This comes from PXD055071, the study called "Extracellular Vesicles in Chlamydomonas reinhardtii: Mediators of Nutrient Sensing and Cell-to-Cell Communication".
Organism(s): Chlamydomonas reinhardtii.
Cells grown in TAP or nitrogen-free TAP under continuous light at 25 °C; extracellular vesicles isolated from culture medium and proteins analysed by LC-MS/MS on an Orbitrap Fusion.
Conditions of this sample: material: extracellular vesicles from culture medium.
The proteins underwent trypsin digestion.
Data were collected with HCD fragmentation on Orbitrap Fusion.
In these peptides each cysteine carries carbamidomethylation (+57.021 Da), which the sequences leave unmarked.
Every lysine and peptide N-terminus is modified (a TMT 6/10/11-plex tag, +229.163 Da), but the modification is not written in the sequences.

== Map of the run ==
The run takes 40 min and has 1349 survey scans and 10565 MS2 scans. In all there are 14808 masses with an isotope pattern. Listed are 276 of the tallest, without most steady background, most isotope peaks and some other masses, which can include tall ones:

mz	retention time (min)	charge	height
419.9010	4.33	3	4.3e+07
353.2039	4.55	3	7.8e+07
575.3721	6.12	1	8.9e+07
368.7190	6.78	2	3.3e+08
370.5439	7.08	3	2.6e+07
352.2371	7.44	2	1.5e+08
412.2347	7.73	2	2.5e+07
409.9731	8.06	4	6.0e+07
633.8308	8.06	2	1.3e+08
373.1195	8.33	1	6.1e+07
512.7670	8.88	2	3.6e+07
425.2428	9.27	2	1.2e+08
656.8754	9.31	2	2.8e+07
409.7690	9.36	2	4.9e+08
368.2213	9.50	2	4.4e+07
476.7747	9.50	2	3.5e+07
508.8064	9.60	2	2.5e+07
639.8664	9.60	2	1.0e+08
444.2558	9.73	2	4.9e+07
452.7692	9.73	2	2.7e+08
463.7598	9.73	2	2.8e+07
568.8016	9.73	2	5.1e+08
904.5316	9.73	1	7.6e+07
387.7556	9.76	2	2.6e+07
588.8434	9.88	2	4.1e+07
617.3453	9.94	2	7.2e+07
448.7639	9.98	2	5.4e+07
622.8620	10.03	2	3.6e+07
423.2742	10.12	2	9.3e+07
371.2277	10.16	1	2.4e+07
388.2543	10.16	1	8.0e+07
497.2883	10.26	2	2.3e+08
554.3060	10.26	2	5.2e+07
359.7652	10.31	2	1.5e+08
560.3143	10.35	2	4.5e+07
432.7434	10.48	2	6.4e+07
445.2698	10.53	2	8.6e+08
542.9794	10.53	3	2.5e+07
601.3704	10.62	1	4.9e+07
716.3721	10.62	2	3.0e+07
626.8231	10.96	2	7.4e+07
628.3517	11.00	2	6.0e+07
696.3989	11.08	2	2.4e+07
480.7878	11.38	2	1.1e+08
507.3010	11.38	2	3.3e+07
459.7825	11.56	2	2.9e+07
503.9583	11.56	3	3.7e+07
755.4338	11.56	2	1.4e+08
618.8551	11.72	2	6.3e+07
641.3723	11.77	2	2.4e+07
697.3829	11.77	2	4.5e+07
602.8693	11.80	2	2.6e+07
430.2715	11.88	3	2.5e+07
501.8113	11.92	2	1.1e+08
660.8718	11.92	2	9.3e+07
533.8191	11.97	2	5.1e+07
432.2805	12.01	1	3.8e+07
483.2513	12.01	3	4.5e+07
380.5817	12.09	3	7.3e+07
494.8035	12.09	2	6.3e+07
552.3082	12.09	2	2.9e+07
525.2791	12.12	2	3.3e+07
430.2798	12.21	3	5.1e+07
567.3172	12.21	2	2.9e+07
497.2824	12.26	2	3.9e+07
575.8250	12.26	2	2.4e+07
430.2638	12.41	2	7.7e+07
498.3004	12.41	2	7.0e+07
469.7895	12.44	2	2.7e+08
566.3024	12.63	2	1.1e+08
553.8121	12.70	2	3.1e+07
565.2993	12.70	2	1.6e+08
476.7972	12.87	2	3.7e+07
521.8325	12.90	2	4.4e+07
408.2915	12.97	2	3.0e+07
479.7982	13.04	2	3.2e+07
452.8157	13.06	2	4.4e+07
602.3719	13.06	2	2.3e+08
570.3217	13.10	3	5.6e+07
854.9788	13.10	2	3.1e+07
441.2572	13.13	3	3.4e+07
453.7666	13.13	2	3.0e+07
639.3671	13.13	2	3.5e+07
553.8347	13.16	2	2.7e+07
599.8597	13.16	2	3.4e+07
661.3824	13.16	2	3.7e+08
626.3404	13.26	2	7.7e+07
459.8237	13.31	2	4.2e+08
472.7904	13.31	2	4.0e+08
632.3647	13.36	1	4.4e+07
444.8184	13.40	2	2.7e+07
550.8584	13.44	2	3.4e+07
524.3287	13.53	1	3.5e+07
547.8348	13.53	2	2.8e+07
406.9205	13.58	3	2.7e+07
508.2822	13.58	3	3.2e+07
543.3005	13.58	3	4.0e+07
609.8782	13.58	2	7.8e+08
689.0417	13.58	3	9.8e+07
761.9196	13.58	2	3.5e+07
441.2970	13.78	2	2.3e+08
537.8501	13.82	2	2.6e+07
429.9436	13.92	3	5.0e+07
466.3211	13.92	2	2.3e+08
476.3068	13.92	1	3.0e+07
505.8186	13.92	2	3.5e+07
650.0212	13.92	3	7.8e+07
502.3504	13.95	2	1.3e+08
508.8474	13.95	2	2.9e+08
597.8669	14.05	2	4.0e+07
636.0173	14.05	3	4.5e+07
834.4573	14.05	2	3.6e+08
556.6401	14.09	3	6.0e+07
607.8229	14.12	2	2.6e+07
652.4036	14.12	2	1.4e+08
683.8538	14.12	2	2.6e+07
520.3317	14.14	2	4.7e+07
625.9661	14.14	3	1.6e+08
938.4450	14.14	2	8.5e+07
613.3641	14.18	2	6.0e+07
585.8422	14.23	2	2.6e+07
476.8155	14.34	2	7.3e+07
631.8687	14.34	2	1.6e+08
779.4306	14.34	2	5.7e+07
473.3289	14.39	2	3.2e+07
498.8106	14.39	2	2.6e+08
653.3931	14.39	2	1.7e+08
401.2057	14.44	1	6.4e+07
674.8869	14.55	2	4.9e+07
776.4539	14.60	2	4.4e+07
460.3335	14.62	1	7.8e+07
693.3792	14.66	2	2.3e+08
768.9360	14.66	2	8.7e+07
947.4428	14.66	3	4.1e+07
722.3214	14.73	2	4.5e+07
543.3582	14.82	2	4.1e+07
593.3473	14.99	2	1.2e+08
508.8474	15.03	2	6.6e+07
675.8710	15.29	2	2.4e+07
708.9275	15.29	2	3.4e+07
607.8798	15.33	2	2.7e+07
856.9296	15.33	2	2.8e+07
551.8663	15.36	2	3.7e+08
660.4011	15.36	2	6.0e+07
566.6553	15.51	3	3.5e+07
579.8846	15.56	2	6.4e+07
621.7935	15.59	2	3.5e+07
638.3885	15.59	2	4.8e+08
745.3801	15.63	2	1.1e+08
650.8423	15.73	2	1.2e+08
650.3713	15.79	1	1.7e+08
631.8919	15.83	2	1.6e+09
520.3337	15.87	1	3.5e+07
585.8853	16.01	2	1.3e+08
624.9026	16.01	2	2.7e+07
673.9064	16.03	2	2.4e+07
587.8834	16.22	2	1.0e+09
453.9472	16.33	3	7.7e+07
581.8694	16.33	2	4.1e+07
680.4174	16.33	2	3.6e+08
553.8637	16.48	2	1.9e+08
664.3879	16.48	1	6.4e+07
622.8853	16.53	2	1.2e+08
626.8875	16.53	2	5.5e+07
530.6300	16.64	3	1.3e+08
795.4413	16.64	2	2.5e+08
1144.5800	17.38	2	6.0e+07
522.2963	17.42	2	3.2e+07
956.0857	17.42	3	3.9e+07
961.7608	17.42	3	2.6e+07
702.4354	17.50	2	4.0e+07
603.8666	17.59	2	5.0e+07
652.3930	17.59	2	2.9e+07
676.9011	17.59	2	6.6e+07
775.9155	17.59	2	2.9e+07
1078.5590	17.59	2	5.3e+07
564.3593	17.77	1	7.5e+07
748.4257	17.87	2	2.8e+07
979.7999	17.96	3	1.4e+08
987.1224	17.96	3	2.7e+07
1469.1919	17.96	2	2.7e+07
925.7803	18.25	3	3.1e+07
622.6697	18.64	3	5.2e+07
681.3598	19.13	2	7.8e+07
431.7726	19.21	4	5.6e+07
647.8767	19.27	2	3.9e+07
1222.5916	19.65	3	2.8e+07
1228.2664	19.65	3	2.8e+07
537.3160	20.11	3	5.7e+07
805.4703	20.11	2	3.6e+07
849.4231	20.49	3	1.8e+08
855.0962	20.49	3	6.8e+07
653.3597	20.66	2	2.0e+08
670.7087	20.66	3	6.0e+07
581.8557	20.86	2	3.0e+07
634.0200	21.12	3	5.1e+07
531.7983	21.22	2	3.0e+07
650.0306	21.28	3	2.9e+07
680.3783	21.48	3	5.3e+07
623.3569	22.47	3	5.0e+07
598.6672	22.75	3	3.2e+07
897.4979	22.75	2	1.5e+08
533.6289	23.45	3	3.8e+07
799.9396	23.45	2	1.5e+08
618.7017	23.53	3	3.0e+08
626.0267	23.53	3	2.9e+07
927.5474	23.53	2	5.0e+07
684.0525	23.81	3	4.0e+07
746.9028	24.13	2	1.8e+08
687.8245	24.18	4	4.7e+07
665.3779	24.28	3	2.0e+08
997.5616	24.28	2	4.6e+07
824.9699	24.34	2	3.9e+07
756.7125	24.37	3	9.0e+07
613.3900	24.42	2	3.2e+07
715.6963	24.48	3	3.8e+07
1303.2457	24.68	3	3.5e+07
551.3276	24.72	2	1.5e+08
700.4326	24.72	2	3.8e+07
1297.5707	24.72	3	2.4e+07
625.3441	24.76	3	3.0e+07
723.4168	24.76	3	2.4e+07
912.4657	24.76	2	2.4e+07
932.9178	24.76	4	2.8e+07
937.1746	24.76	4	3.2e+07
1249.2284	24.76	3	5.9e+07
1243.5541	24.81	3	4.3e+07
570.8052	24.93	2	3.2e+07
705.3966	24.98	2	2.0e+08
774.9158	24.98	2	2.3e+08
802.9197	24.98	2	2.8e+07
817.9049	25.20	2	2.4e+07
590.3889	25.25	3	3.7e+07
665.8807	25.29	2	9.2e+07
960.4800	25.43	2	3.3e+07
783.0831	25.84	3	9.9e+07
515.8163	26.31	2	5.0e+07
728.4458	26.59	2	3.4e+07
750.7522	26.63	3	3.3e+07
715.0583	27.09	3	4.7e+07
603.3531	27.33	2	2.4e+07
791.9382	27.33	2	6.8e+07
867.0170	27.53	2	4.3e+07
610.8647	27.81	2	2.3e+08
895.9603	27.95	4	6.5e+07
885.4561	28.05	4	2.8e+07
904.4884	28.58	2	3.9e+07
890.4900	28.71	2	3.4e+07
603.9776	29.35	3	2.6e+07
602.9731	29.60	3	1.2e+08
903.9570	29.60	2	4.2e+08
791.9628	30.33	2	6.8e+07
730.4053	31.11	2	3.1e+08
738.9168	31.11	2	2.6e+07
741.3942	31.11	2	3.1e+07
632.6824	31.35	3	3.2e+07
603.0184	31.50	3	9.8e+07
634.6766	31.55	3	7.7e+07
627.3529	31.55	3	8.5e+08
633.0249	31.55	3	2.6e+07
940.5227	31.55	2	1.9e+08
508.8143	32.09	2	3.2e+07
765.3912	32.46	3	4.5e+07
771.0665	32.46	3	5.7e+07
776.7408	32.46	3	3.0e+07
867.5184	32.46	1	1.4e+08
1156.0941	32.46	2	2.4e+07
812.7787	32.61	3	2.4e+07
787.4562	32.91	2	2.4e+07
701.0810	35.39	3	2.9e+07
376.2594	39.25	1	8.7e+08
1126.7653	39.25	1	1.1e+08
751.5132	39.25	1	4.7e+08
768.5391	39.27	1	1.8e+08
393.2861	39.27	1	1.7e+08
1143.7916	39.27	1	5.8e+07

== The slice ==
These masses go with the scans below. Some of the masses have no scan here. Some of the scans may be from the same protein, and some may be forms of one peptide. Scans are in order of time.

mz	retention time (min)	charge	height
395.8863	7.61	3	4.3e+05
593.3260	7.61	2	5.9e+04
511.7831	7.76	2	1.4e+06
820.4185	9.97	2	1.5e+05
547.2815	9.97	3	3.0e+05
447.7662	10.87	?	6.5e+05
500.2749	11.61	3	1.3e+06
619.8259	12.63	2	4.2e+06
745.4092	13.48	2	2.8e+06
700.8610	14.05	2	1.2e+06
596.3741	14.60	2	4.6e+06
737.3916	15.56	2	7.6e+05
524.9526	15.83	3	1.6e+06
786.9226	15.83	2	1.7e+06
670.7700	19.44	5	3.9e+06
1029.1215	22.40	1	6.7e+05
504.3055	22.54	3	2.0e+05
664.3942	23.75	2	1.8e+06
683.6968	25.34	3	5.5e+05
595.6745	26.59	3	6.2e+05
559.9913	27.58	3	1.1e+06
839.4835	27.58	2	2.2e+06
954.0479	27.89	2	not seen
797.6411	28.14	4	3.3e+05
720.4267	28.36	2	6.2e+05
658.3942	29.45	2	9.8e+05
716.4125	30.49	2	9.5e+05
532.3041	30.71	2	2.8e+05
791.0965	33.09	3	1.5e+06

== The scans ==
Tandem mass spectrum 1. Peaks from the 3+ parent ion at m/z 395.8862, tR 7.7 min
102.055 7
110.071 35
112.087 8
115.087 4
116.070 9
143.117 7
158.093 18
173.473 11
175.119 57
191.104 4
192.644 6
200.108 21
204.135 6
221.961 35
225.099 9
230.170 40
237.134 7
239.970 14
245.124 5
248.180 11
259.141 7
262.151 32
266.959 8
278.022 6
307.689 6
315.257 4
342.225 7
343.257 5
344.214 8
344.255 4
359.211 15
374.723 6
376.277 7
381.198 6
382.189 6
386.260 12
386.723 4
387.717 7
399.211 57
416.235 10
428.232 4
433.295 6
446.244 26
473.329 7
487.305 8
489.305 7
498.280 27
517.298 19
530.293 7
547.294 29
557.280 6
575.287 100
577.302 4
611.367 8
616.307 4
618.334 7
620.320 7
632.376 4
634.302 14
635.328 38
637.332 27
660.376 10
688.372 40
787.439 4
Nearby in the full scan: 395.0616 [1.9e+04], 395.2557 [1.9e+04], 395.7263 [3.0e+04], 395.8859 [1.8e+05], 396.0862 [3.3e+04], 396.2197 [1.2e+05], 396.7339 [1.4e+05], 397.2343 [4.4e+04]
Proposed peptide: ESELVHSR
Chance of being right: 0.99
Source protein: Chlorophyll a-b binding protein, chloroplastic (LhcI-5, Q75VY6)
Ions assigned:
ion	m/z
imm(E)	102.06
imm(H)	110.07
imm(R-17)	112.09
y1-17	158.09
y1	175.12
y3-18^2	191.10
y3^2	200.11
internal HS	225.10
whole tag	230.17
internal VH	237.13
y2-17	245.12
y2	262.15
b1	359.21
y3-18	381.20
y3-17	382.19
y3	399.21
b2-18	428.23
b2	446.24
y4	498.28
a3	547.29
b3-18	557.28
b3	575.29
y5	611.37
a4	660.38
b4	688.37
b5	787.44

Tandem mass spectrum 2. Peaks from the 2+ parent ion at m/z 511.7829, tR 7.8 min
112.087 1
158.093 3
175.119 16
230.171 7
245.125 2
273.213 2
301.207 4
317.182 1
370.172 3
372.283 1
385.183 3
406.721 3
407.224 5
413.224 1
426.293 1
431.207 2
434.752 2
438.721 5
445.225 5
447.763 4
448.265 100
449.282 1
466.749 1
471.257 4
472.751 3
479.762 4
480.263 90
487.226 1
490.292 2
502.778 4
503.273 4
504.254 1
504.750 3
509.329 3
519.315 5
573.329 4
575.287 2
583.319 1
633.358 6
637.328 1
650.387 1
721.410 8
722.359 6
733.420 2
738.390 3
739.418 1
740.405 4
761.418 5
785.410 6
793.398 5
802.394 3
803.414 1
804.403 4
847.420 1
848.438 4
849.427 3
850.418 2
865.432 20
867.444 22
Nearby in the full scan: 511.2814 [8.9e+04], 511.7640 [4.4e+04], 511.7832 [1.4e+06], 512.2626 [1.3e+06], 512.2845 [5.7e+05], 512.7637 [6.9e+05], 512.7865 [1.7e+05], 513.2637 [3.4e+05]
Proposed peptide: AFANQSR
Chance of being right: 0.99
Source protein: Uncharacterized protein (CHLRE_13g564500v5, A0A2K3CZ84)
Ions assigned:
ion	m/z
imm(R-17)	112.09
y1-17	158.09
y1	175.12
whole tag	230.17
y2-17	245.13
a1	273.21
b1	301.21
y4-17	487.23
precursor-18^2	502.78
precursor-17^2	503.27
y4	504.25
b3	519.32
y5	575.29
b4	633.36
y6	722.36
a5	733.42
b5	761.42
b6	848.44

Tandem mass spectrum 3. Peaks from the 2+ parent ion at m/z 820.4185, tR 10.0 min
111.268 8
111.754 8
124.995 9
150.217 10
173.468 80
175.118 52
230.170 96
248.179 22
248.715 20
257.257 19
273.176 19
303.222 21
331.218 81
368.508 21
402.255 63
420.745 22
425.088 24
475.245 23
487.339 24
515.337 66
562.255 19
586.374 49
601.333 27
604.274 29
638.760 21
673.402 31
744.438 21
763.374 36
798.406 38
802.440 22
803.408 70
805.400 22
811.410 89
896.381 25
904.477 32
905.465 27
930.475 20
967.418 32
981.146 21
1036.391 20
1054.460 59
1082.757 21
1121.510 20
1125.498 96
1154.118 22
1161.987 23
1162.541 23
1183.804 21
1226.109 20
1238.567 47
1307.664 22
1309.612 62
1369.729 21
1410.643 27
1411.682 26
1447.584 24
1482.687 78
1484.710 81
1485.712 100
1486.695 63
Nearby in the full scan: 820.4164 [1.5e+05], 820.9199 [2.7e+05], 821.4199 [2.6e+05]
Proposed peptide: TALASACSGTSAASR
Chance of being right: 0.99
Source protein: Putative copper assimilation accessory protein (CTR3, A8IAT7)
Ions assigned:
ion	m/z
y1	175.12
whole tag	230.17
a1	303.22
b1	331.22
b2	402.26
a3	487.34
b3	515.34
b4	586.37
b5	673.40
b6	744.44
precursor-18^2	811.41
y9	896.38
b7	904.48
y10	967.42
y11	1054.46
y12	1125.50
y13	1238.57
b12	1307.66
y14	1309.61

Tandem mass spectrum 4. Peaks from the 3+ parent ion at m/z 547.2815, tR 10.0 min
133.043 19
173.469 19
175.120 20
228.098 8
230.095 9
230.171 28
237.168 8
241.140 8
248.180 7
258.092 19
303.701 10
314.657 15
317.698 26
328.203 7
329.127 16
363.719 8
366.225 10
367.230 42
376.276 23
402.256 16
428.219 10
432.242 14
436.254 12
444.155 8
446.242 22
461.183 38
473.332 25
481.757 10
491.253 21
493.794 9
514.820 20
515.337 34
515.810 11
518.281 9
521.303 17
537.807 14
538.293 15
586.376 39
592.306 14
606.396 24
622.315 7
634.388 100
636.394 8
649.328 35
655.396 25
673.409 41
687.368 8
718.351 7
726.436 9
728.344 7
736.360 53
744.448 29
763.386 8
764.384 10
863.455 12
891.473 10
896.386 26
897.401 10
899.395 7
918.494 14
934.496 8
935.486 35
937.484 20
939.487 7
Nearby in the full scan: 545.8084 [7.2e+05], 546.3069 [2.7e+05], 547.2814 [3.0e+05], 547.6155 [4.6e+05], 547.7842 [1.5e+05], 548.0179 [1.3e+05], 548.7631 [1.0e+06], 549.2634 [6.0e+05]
Same neutral mass as scan 3, at another charge and at about the same time. The peaks in common include that scan's b2, b3, b4, b5, b6, y1 and y9.
Proposed peptide: TALASACSGTSAASR
Chance of being right: 0.99
Source protein: Putative copper assimilation accessory protein (CTR3, A8IAT7)
Ions assigned:
ion	m/z
imm(C(cam))	133.04
y1	175.12
whole tag	230.17
b2	402.26
y5	491.25
b3	515.34
b4	586.38
y6	592.31
y7	649.33
b5-18	655.40
b5	673.41
y8-18	718.35
b6-18	726.44
y8	736.36
b6	744.45
y9	896.39

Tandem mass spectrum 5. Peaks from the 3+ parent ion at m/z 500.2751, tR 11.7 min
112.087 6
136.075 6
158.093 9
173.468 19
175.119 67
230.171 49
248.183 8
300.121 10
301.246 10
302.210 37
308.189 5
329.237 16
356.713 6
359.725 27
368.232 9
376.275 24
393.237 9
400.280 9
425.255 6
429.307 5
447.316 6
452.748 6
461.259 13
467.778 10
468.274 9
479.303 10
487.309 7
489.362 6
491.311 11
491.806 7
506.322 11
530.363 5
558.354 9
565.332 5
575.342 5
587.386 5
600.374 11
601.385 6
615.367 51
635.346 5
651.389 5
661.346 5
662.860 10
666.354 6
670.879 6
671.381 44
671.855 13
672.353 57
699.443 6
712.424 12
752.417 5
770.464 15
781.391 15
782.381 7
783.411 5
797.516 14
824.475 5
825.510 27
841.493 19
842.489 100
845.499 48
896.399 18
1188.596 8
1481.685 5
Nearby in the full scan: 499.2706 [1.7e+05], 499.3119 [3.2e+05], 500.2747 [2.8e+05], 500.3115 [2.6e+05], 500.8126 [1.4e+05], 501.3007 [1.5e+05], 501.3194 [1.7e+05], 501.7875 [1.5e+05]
Proposed peptide: YLCDDAKR
Chance of being right: 0.75
Source protein: Glycosyl transferase CAP10 domain-containing protein (CHLRE_09g413900v5, A0A2K3DFT8), if the peptide is right
Ions assigned:
ion	m/z
imm(R-17)	112.09
imm(Y)	136.08
y1-17	158.09
y1	175.12
whole tag	230.17
y3^2	302.21
y4^2	359.73
b1	393.24
b2	506.32
b7^2	662.86
b3	666.35
b4	781.39
b5	896.40

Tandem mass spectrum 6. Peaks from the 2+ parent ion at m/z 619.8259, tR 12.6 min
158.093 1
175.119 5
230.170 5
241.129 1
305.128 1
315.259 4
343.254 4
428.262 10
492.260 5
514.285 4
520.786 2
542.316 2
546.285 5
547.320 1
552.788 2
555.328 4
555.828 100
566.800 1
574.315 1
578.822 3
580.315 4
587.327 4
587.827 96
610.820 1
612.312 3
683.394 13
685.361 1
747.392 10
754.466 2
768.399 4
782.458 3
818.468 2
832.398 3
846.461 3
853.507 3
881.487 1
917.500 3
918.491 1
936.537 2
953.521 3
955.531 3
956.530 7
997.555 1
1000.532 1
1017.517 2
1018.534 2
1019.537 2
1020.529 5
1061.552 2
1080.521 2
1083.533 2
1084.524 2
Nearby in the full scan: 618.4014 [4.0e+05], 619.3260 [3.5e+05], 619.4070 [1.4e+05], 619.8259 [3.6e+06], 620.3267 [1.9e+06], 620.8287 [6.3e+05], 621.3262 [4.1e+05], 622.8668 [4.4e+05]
Proposed peptide: LM(ox)AADVAM(ox)R
Chance of being right: 0.90
Source protein: FAS1 domain-containing protein (CHLRE_06g278170v5, A0A2K3DP33)
Ions assigned:
ion	m/z
y1-17	158.09
y1	175.12
whole tag	230.17
y2-17	305.13
a1	315.26
b1	343.25
y4-64	428.26
y4	492.26
precursor-64^2	587.83
precursor-18^2	610.82
b5-64	683.39
y7-64	685.36
b5	747.39
b6-64	782.46
a6	818.47
y8-64	832.40
b6	846.46
b7	917.50
b8-64	1000.53

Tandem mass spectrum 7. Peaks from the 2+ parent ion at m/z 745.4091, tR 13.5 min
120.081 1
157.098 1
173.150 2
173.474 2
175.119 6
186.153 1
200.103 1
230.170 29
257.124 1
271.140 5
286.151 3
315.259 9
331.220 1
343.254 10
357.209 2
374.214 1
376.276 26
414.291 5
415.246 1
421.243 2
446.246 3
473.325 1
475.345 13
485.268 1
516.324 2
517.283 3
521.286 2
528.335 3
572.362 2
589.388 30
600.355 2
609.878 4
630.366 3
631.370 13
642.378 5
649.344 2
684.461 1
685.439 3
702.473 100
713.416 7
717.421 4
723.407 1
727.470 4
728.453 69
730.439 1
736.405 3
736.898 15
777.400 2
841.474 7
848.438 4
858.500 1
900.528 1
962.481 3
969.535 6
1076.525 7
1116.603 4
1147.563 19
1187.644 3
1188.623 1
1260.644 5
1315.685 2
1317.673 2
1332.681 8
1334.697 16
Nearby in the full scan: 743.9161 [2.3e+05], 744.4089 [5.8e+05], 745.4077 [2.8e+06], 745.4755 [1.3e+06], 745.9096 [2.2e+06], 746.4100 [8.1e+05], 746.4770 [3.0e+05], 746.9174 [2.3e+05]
Proposed peptide: IANNAQQFAQR
Chance of being right: 0.99
Source protein: Glycosyl transferase CAP10 domain-containing protein (CHLRE_09g413900v5, A0A2K3DFT8)
Ions assigned:
ion	m/z
imm(F)	120.08
y1	175.12
whole tag	230.17
y2-17	286.15
a1	315.26
b1	343.25
y3	374.21
b2	414.29
y4	521.29
b3	528.34
b4	642.38
y5	649.34
b5	713.42
precursor-18^2	736.41
precursor-17^2	736.90
y6	777.40
b6	841.47
y7	848.44
y8	962.48
b7	969.54
y9	1076.53
b8	1116.60
y10	1147.56
b9	1187.64

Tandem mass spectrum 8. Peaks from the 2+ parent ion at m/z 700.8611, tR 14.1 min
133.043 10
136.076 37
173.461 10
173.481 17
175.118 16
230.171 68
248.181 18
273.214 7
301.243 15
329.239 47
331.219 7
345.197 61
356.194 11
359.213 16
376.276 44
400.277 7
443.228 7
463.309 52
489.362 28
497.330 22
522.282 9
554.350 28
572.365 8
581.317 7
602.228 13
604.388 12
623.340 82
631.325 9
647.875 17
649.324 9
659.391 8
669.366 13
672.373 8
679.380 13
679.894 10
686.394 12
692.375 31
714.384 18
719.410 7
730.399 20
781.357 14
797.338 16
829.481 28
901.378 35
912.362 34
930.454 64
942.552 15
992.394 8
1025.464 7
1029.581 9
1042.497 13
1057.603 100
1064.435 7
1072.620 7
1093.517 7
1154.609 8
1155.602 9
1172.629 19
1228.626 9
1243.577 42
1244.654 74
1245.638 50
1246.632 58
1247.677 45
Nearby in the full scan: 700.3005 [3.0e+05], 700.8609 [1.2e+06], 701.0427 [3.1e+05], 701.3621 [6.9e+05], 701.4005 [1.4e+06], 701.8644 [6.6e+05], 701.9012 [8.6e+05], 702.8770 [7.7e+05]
Proposed peptide: EYCDDIK
Chance of being right: 0.98
Source protein: tyrosine--tRNA ligase (CHLRE_03g145727v5, A0A2K3DVA7)
Ions assigned:
ion	m/z
imm(C(cam))	133.04
imm(Y)	136.08
whole tag	230.17
a1	331.22
b1	359.21
y1	376.28
y2	489.36
b2	522.28
y3	604.39
y4	719.41
b4	797.34
b5	912.36
b6	1025.46
y6	1042.50

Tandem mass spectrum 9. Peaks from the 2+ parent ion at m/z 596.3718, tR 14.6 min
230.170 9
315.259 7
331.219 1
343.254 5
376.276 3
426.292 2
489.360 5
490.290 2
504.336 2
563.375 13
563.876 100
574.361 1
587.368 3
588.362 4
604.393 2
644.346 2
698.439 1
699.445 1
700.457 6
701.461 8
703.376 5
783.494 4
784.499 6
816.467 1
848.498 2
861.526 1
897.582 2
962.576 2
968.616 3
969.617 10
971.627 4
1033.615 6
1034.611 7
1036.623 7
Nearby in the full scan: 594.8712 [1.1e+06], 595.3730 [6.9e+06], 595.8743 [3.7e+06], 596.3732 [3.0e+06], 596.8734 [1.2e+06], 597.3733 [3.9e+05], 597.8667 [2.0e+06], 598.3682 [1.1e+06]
Proposed peptide: TGTVDIK
Chance of being right: 0.40
Source protein: Uncharacterized protein (CHLRE_13g564500v5, A0A2K3CZ84), if the peptide is right
Ions assigned:
ion	m/z
whole tag	230.17
b1	331.22
y1	376.28
y2	489.36
precursor-18^2	587.37
b4	588.36
y3	604.39
b5	703.38
b6	816.47
y6	861.53

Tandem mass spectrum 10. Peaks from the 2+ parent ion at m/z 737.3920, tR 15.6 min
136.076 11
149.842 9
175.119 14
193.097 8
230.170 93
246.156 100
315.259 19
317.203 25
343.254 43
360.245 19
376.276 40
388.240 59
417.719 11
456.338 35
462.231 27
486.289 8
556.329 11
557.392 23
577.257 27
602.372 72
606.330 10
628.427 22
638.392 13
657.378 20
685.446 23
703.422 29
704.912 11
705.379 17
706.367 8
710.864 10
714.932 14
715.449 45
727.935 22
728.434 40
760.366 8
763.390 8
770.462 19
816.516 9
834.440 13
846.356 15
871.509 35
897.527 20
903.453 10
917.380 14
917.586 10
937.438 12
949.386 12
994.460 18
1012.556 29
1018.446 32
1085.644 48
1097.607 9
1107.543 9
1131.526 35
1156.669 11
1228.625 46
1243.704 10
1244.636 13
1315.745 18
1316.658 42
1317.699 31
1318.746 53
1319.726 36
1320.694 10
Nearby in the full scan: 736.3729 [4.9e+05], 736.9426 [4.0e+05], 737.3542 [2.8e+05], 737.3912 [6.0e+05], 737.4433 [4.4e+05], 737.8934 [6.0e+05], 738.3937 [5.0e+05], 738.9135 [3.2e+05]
Proposed peptide: LITAGPDDTDAR
Chance of being right: 0.99
Source protein: PBP domain-containing protein (CHLRE_15g635067v5, A0A2K3CWD5)
Ions assigned:
ion	m/z
y1	175.12
whole tag	230.17
y2	246.16
a1	315.26
b1	343.25
b2	456.34
y4	462.23
b3	557.39
y5	577.26
b4	628.43
b5	685.45
y8	846.36
b7	897.53
b8	1012.56
y10	1018.45
y11	1131.53
b10	1228.63

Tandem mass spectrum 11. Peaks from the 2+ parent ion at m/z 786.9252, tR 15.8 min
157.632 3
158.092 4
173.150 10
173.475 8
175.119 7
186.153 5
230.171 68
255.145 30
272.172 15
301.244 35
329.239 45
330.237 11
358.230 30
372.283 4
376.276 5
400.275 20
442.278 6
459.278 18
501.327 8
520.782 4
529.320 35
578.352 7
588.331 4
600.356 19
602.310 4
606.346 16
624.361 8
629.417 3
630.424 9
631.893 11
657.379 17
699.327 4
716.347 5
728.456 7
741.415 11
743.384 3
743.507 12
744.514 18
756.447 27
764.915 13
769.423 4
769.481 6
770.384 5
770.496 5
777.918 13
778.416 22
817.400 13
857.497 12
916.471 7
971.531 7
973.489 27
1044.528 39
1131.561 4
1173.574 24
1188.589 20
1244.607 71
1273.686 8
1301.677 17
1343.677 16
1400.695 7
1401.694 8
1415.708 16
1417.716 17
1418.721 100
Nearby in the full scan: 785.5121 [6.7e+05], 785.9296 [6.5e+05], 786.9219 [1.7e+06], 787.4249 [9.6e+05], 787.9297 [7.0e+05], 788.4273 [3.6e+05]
Proposed peptide: VAEAGVTNCGLPR
Chance of being right: 0.99
Source protein: Uncharacterized protein (CHLRE_06g263200v5, A0A2K3DMU7)
Ions assigned:
ion	m/z
y1-17	158.09
y1	175.12
whole tag	230.17
y2-17	255.15
y2	272.17
a1	301.24
b1	329.24
a2	372.28
b2	400.28
y4	442.28
a3	501.33
b3	529.32
b4	600.36
y5	602.31
b5	657.38
y6-17	699.33
y6	716.35
a6	728.46
b6	756.45
precursor-18^2	777.92
precursor-17^2	778.42
y7	817.40
b7	857.50
y8	916.47
b8	971.53
y9	973.49
y10	1044.53
b9	1131.56
y11	1173.57
b10	1188.59
y12	1244.61
a11	1273.69
b11	1301.68

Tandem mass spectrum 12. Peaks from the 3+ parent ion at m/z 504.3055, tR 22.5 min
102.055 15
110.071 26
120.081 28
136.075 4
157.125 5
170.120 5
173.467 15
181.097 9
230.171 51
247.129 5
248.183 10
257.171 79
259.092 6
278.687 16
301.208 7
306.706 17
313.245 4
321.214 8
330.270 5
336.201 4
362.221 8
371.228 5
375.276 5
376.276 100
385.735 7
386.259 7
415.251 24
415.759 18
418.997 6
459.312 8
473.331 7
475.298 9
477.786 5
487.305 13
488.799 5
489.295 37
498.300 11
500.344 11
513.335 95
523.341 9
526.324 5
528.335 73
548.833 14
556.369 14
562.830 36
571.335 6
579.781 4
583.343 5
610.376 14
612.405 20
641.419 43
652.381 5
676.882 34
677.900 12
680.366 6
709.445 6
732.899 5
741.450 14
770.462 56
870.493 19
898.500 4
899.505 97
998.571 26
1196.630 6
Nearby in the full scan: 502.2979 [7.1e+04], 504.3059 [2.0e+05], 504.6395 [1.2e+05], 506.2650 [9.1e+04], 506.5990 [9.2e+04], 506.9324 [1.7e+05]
Proposed peptide: ANILEEVHK
Chance of being right: 0.99
Source protein: Mitogen-activated protein kinase (CHLRE_13g607300v5, A0A2K3D1L5)
Ions assigned:
ion	m/z
imm(E)	102.06
imm(H)	110.07
whole tag	230.17
y2^2	257.17
internal EE	259.09
b1	301.21
y3^2	306.71
y4-18^2	362.22
y4^2	371.23
y1	376.28
b2	415.25
precursor-18^3	498.30
a3	500.34
y2	513.34
b3	528.34
y7^2	548.83
y3	612.41
b4	641.42
y4	741.45
b5	770.46
y5	870.49
b6	899.51
b7	998.57

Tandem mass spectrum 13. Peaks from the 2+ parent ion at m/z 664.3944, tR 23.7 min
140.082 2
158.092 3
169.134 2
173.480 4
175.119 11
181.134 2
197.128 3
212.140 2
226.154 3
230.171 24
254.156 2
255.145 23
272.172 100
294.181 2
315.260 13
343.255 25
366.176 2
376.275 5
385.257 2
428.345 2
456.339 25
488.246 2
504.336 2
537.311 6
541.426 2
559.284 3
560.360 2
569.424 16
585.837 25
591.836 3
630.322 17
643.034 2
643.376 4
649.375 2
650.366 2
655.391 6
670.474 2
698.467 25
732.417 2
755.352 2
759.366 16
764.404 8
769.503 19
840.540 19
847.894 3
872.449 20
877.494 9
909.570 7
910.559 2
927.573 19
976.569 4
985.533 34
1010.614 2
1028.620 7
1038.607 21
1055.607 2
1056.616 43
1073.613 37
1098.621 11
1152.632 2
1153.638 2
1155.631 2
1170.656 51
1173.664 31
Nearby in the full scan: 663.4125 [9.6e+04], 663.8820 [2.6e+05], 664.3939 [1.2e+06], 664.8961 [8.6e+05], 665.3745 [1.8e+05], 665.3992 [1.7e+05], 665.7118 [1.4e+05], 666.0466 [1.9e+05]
Proposed peptide: LLIEAASEPR
Chance of being right: 0.99
Source protein: 1-phosphatidylinositol 4-kinase (CHLRE_05g245550v5, A0A2K3DS70)
Ions assigned:
ion	m/z
y1-17	158.09
y1	175.12
whole tag	230.17
y2-17	255.15
y2	272.17
a1	315.26
b1	343.26
a2	428.35
b2	456.34
y4	488.25
a3	541.43
y5	559.28
b3	569.42
y6	630.32
precursor-18^2	655.39
a4	670.47
b4	698.47
y7	759.37
b5	769.50
b6	840.54
y8	872.45
b7-18	909.57
b7	927.57
y9	985.53
a8	1028.62
b8-18	1038.61
b8	1056.62

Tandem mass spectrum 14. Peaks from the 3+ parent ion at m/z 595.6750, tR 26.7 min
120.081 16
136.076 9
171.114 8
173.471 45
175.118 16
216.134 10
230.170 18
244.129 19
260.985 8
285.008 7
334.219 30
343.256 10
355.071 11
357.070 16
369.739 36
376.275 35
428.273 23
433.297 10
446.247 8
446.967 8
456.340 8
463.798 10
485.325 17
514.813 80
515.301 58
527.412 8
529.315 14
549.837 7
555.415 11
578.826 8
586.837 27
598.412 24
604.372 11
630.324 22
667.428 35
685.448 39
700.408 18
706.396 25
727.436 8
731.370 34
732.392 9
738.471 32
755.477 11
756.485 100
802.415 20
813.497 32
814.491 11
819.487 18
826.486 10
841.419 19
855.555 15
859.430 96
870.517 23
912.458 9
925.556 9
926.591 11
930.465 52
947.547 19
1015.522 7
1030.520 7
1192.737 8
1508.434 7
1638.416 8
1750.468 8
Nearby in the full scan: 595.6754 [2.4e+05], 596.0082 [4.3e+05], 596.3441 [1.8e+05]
Proposed peptide: LAAISAVAGATDSPGVR
Chance of being right: 0.99
Source protein: EF-hand domain-containing protein (CHLRE_03g197500v5, A0A2K3DYQ5)
Ions assigned:
ion	m/z
internal AV	171.11
y1	175.12
whole tag	230.17
b1	343.26
b3	485.33
y5	515.30
b4	598.41
y6	630.32
b5-18	667.43
b5	685.45
y7	731.37
b6-18	738.47
b6	756.49
y8	802.42
y9-18	841.42
b7	855.56
y9	859.43
y10-18	912.46
b8	926.59
y10	930.47

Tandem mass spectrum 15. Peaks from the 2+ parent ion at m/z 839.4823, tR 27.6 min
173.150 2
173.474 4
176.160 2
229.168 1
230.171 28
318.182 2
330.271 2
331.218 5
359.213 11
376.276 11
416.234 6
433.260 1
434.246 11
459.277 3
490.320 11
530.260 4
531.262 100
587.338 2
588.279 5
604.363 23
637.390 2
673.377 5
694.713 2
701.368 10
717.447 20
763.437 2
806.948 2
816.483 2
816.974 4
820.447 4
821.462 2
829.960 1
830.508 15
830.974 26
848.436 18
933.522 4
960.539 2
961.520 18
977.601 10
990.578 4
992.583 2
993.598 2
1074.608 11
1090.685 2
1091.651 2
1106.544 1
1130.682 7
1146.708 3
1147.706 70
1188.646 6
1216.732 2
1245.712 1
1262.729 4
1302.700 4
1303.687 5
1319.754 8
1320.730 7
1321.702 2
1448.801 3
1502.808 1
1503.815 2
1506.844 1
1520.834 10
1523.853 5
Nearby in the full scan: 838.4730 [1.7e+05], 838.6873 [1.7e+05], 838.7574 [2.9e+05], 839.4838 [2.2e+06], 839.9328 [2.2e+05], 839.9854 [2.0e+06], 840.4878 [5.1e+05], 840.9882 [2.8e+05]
Proposed peptide: EGN(deam)GLFIINNK
Chance of being right: 0.99
Source protein: Small ribosomal subunit protein uS9c (rps9, O20029)
Ions assigned:
ion	m/z
whole tag	230.17
internal GLF	318.18
a1	331.22
b1	359.21
y1	376.28
b2	416.23
y2	490.32
b3	531.26
y3-17	587.34
b4	588.28
y3	604.36
a5	673.38
b5	701.37
y4	717.45
a6	820.45
precursor-17^2	830.97
b6	848.44
a7	933.52
b7	961.52
y6	977.60
b8	1074.61
y7	1090.69
y8-17	1130.68
y8	1147.71
b9	1188.65
y9-17	1245.71
y9	1262.73
b10	1302.70
y10	1319.75

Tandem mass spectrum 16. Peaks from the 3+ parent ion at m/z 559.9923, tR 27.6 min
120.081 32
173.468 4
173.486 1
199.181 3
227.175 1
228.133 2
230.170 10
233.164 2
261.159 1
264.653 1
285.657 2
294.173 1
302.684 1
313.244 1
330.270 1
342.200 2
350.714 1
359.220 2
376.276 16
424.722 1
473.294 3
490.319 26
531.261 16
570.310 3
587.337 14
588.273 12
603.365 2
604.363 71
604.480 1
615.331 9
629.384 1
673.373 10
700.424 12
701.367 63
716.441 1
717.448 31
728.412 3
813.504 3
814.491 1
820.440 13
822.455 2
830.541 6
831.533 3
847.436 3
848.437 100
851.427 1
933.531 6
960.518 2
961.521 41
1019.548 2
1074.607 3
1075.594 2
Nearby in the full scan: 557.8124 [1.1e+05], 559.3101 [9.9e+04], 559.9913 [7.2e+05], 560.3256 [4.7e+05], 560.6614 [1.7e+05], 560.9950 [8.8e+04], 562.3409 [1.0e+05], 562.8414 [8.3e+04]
Same neutral mass as scan 15, at another charge and at about the same time. Shared peaks include that scan's b5, b6, b7, b8, y1, y2, y3 and y4.
Proposed peptide: EGN(deam)GLFIINNK
Chance of being right: 0.98
Source protein: Small ribosomal subunit protein uS9c (rps9, O20029)
Ions assigned:
ion	m/z
imm(F)	120.08
internal II-28	199.18
internal II	227.18
internal IN	228.13
whole tag	230.17
internal LF-28	233.16
internal LF	261.16
y3-17^2	294.17
y3^2	302.68
y4-17^2	350.71
y1	376.28
y2-17	473.29
y2	490.32
b3	531.26
y3-17	587.34
y3	604.36
a5	673.37
y4-17	700.42
b5	701.37
y4	717.45
y5-17	813.50
a6	820.44
b6	848.44
a7	933.53
b7	961.52
b8	1074.61

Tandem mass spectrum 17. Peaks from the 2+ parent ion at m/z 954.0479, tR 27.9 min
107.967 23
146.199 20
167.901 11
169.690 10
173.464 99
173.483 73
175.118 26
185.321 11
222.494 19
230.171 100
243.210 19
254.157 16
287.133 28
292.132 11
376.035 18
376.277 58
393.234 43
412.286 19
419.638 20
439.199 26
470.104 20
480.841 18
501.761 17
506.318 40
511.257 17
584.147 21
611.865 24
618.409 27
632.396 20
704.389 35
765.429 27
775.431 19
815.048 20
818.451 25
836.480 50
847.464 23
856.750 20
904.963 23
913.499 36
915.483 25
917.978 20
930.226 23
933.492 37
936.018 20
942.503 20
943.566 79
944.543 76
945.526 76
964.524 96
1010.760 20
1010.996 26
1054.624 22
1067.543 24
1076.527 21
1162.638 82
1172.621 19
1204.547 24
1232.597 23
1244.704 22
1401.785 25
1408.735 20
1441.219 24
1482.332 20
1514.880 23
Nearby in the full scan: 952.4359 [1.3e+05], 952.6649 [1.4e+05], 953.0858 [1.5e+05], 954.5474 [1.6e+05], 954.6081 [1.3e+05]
Proposed peptide: YISATAQPLDELK
Chance of being right: 0.75
Source protein: Chloride channel protein (CHLRE_17g729450v5, A0A2K3CQV9), if the peptide is right
Ions assigned:
ion	m/z
whole tag	230.17
y1	376.28
b1	393.23
b2	506.32
y3	618.41
b5	765.43
b6-18	818.45
b6	836.48
y6	943.57
precursor-17^2	945.53
b7	964.52
y11	1401.79
y12	1514.88

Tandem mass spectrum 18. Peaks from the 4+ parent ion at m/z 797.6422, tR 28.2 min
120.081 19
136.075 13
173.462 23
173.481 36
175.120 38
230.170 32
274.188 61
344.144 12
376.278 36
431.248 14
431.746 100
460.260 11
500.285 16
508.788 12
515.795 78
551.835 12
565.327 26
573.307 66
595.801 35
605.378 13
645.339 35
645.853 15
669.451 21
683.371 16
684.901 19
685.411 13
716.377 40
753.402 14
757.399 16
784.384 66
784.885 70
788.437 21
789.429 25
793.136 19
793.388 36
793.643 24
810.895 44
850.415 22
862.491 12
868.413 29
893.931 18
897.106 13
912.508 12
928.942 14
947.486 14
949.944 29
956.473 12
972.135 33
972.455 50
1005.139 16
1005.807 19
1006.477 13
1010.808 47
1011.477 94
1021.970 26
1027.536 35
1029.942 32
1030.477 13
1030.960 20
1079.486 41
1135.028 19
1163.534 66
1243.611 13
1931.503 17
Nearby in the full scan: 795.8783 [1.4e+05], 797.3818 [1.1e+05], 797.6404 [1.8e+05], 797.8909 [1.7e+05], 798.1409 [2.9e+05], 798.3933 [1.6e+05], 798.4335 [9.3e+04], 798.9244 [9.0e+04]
Proposed peptide: KCDGPLCYDMSAADDFLNRPEVR
Chance of being right: 0.99
Source protein: Carboxypeptidase (CHLRE_06g279400v5, A8J1Y2)
Ions assigned:
ion	m/z
imm(F)	120.08
imm(Y)	136.08
y1	175.12
whole tag	230.17
y2	274.19
b3^2	431.75
b4^2	460.26
y4	500.29
b5^2	508.79
y8^2	515.80
b6^2	565.33
y9^2	573.31
b7^2	645.34
y6-17	753.40
b9^2	784.38
b9^2 isotope	784.89
precursor-18^4	793.14
precursor-17^4	793.39
precursor-17^4 isotope	793.64
y14^2	810.90
b3	862.49
y15^2	868.41
b12^2	928.94
y16^2	949.94
b21^3	972.14
b22^3	1005.14
b14^2	1021.97
y17^2	1029.94
b15^2	1079.49
y19^2	1135.03
y20^2	1163.53
y10-17	1243.61

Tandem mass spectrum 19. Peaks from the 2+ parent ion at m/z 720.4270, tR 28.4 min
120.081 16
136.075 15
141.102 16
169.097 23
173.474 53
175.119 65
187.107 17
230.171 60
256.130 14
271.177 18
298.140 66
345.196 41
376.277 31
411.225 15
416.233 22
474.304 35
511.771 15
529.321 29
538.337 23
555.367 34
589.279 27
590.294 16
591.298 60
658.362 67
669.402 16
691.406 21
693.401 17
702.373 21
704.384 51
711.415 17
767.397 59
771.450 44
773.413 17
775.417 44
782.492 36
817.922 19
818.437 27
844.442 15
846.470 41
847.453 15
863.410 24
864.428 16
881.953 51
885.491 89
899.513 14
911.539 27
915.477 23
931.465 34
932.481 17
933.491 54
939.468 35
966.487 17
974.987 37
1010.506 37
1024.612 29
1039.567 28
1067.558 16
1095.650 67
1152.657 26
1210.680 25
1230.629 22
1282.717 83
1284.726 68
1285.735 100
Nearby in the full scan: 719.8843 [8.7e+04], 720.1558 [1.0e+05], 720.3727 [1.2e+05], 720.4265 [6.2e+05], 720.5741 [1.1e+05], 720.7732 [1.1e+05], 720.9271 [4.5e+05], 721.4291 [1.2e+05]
Proposed peptide: DALELNPGLLR
Chance of being right: 0.99
Source protein: type I protein arginine methyltransferase (CHLRE_16g685900v5, A0A2K3CUR3)
Ions assigned:
ion	m/z
y1	175.12
whole tag	230.17
y2-17	271.18
b1	345.20
b2	416.23
b3	529.32
y5-17	538.34
y5	555.37
b4	658.36
y6	669.40
precursor-18^2	711.42
b5	771.45
y7	782.49
b6	885.49
y8	911.54
y9	1024.61
b8	1039.57
y10	1095.65
b9	1152.66

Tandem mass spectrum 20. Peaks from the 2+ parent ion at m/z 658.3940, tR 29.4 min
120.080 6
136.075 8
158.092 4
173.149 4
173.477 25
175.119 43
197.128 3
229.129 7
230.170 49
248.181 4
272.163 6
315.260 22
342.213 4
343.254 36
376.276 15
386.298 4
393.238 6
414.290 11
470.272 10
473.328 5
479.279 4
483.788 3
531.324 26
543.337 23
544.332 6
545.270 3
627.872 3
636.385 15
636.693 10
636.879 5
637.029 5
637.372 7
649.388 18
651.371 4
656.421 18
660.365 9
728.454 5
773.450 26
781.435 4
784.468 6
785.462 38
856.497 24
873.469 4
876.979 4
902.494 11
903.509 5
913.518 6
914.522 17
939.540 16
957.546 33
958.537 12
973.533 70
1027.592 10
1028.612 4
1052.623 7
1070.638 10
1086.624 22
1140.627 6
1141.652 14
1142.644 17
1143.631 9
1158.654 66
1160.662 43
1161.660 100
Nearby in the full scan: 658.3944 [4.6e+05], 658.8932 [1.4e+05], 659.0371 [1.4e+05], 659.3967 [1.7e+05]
Proposed peptide: IAELEATLAR
Chance of being right: 0.99
Source protein: VHS domain-containing protein (CHLRE_06g302600v5, A0A2K3DR27)
Ions assigned:
ion	m/z
y1-17	158.09
y1	175.12
y2-17	229.13
whole tag	230.17
a1	315.26
y3-17	342.21
b1	343.25
a2	386.30
b2	414.29
y5	531.32
b3	543.34
precursor-18^2	649.39
b4	656.42
y6	660.37
y7	773.45
b5	785.46
b6	856.50
y8	902.49
b7-18	939.54
b7	957.55
y9	973.53
b8-18	1052.62
b8	1070.64
b9	1141.65

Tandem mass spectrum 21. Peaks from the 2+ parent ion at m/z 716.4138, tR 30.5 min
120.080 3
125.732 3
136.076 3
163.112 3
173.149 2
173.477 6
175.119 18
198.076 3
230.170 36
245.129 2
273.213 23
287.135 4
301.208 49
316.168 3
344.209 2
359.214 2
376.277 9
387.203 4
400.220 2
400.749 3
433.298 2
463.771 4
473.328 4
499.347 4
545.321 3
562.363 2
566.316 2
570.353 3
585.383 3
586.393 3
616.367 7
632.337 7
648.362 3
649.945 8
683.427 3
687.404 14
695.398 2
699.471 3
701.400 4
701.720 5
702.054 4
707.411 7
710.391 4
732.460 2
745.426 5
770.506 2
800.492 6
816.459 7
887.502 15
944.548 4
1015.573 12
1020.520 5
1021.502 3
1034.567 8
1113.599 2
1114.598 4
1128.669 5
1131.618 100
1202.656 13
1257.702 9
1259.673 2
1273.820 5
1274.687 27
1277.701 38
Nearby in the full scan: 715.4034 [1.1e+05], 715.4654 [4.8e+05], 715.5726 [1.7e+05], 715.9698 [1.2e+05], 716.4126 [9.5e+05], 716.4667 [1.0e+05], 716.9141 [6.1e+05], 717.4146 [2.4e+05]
Proposed peptide: APFAALSGALER
Chance of being right: 0.99
Source protein: VHS domain-containing protein (CHLRE_06g302600v5, A0A2K3DR27)
Ions assigned:
ion	m/z
imm(F)	120.08
y1	175.12
whole tag	230.17
internal PF	245.13
a1	273.21
y2-17	287.14
b1	301.21
internal PFA	316.17
internal PFAA	387.20
y3-17	400.22
b3	545.32
y11^2	566.32
b4	616.37
y6	632.34
b5	687.40
precursor-18^2	707.41
y7	745.43
b6	800.49
y8	816.46
b7	887.50
b8	944.55
b9	1015.57
y10	1034.57
y11-18	1113.60
y11-17	1114.60
b10	1128.67
y11	1131.62
b11	1257.70

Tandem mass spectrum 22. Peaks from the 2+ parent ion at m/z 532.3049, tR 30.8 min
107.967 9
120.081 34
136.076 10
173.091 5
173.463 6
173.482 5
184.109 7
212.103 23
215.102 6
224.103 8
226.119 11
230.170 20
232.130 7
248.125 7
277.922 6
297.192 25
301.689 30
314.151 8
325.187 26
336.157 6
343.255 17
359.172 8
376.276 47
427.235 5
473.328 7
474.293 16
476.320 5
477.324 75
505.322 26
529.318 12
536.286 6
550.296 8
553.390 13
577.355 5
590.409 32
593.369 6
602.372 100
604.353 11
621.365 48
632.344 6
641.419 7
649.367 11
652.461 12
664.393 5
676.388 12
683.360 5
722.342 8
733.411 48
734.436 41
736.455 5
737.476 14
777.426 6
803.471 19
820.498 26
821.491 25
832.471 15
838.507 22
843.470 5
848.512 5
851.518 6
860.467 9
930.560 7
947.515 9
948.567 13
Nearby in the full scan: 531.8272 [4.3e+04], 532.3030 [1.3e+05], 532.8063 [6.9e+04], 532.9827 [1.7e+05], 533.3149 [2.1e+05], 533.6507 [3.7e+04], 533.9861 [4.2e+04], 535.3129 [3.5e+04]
Proposed peptide: GELFGVNV
Chance of being right: 0.70
Source protein: Acyl-coenzyme A oxidase (CHLRE_11g467350v5, A0A2K3D821), if the peptide is right
Ions assigned:
ion	m/z
imm(F)	120.08
y2-17	215.10
whole tag	230.17
y2	232.13
b3	529.32
b4	676.39
b5	733.41
y7	777.43
b6	832.47

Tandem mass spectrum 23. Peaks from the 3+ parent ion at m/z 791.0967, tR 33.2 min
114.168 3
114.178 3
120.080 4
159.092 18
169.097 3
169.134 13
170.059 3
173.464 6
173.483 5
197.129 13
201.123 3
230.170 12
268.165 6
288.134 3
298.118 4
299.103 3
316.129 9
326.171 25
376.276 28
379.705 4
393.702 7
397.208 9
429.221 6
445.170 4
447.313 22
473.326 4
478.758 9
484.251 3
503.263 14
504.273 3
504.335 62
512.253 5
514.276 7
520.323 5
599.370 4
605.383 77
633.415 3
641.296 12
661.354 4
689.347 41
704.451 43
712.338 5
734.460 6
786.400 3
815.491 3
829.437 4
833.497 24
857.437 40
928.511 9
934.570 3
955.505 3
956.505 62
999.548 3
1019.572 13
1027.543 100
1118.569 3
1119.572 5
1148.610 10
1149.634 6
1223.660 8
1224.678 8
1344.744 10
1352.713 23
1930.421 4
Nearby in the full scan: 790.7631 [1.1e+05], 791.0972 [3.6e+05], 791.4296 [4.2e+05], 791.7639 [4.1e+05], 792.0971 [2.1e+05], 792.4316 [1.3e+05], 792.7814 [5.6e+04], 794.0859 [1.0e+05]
Proposed peptide: SGEWPAVAPVEWEVTGAK
Chance of being right: 0.99
Source protein: Carboxypeptidase (CHLRE_06g279400v5, A8J1Y2)
Ions assigned:
ion	m/z
imm(W)	159.09
internal PA	169.10
internal PV-28	169.13
internal PV	197.13
internal VT	201.12
whole tag	230.17
internal PAV	268.17
internal EW-28	288.13
internal EW-18	298.12
internal EW	316.13
internal PVE	326.17
y1	376.28
internal APVE	397.21
internal EWE	445.17
y2	447.31
b3	503.26
y3	504.34
internal PVEW	512.25
y4	605.38
internal PVEWE	641.30
a4	661.35
b4	689.35
y5	704.45
b5	786.40
y6-18	815.49
a6	829.44
y6	833.50
b6	857.44
a7	928.51
b7	956.51
a8	999.55
y7	1019.57
b8	1027.54
y8	1148.61
b10	1223.66
y10	1344.74
b11	1352.71

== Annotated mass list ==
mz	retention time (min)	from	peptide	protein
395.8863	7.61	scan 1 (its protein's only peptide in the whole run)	ESELVHSR	LhcI-5 (rests on one peptide)
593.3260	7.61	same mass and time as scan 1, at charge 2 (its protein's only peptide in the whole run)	ESELVHSR	LhcI-5 (rests on one peptide)
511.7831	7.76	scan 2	AFANQSR	Uncharacterized protein (A0A2K3CZ84)
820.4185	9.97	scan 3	TALASACSGTSAASR	CTR3
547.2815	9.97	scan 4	TALASACSGTSAASR	CTR3
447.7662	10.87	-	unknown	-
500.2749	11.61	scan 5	YLCDDAKR (uncertain)	Glycosyl transferase CAP10 domain-containing protein (A0A2K3DFT8), if the peptide is right
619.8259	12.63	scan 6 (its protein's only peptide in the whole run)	LM(ox)AADVAM(ox)R	FAS1 domain-containing protein (A0A2K3DP33) (rests on one peptide)
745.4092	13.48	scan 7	IANNAQQFAQR	Glycosyl transferase CAP10 domain-containing protein (A0A2K3DFT8)
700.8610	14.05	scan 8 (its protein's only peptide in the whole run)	EYCDDIK	tyrosine--tRNA ligase (A0A2K3DVA7) (rests on one peptide)
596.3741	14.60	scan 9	TGTVDIK (only a guess)	Uncharacterized protein (A0A2K3CZ84), if the peptide is right
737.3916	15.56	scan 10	LITAGPDDTDAR	PBP domain-containing protein (A0A2K3CWD5)
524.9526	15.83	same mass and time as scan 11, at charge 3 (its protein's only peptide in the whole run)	VAEAGVTNCGLPR	Uncharacterized protein (A0A2K3DMU7) (rests on one peptide)
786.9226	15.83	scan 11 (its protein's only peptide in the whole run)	VAEAGVTNCGLPR	Uncharacterized protein (A0A2K3DMU7) (rests on one peptide)
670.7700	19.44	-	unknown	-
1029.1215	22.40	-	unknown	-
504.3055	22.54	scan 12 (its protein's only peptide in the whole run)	ANILEEVHK	Mitogen-activated protein kinase (A0A2K3D1L5) (rests on one peptide)
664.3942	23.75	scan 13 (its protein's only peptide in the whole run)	LLIEAASEPR	1-phosphatidylinositol 4-kinase (A0A2K3DS70) (rests on one peptide)
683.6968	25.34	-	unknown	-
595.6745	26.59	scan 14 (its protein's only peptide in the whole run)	LAAISAVAGATDSPGVR	EF-hand domain-containing protein (A0A2K3DYQ5) (rests on one peptide)
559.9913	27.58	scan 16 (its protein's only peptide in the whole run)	EGN(deam)GLFIINNK	rps9 (rests on one peptide)
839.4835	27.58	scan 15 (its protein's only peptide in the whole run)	EGN(deam)GLFIINNK	rps9 (rests on one peptide)
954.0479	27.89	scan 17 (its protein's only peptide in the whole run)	YISATAQPLDELK (uncertain)	Chloride channel protein (A0A2K3CQV9), if the peptide is right (rests on one peptide)
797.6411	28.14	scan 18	KCDGPLCYDMSAADDFLNRPEVR	Carboxypeptidase (A8J1Y2)
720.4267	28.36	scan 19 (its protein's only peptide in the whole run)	DALELNPGLLR	type I protein arginine methyltransferase (A0A2K3CUR3) (rests on one peptide)
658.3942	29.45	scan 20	IAELEATLAR	VHS domain-containing protein (A0A2K3DR27)
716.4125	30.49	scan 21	APFAALSGALER	VHS domain-containing protein (A0A2K3DR27)
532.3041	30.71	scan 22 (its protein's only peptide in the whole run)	GELFGVNV (uncertain)	Acyl-coenzyme A oxidase (A0A2K3D821), if the peptide is right (rests on one peptide)
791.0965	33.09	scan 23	SGEWPAVAPVEWEVTGAK	Carboxypeptidase (A8J1Y2)

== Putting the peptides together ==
- Scans 18 and 23: 2 peptides of Carboxypeptidase (CHLRE_06g279400v5, A8J1Y2). These scans cover residues 303-325 and 396-413 of its 571 residues.
- Scans 20 and 21: 2 peptides of VHS domain-containing protein (CHLRE_06g302600v5, A0A2K3DR27). These scans cover residues 268-279 and 490-499 of its 666 residues.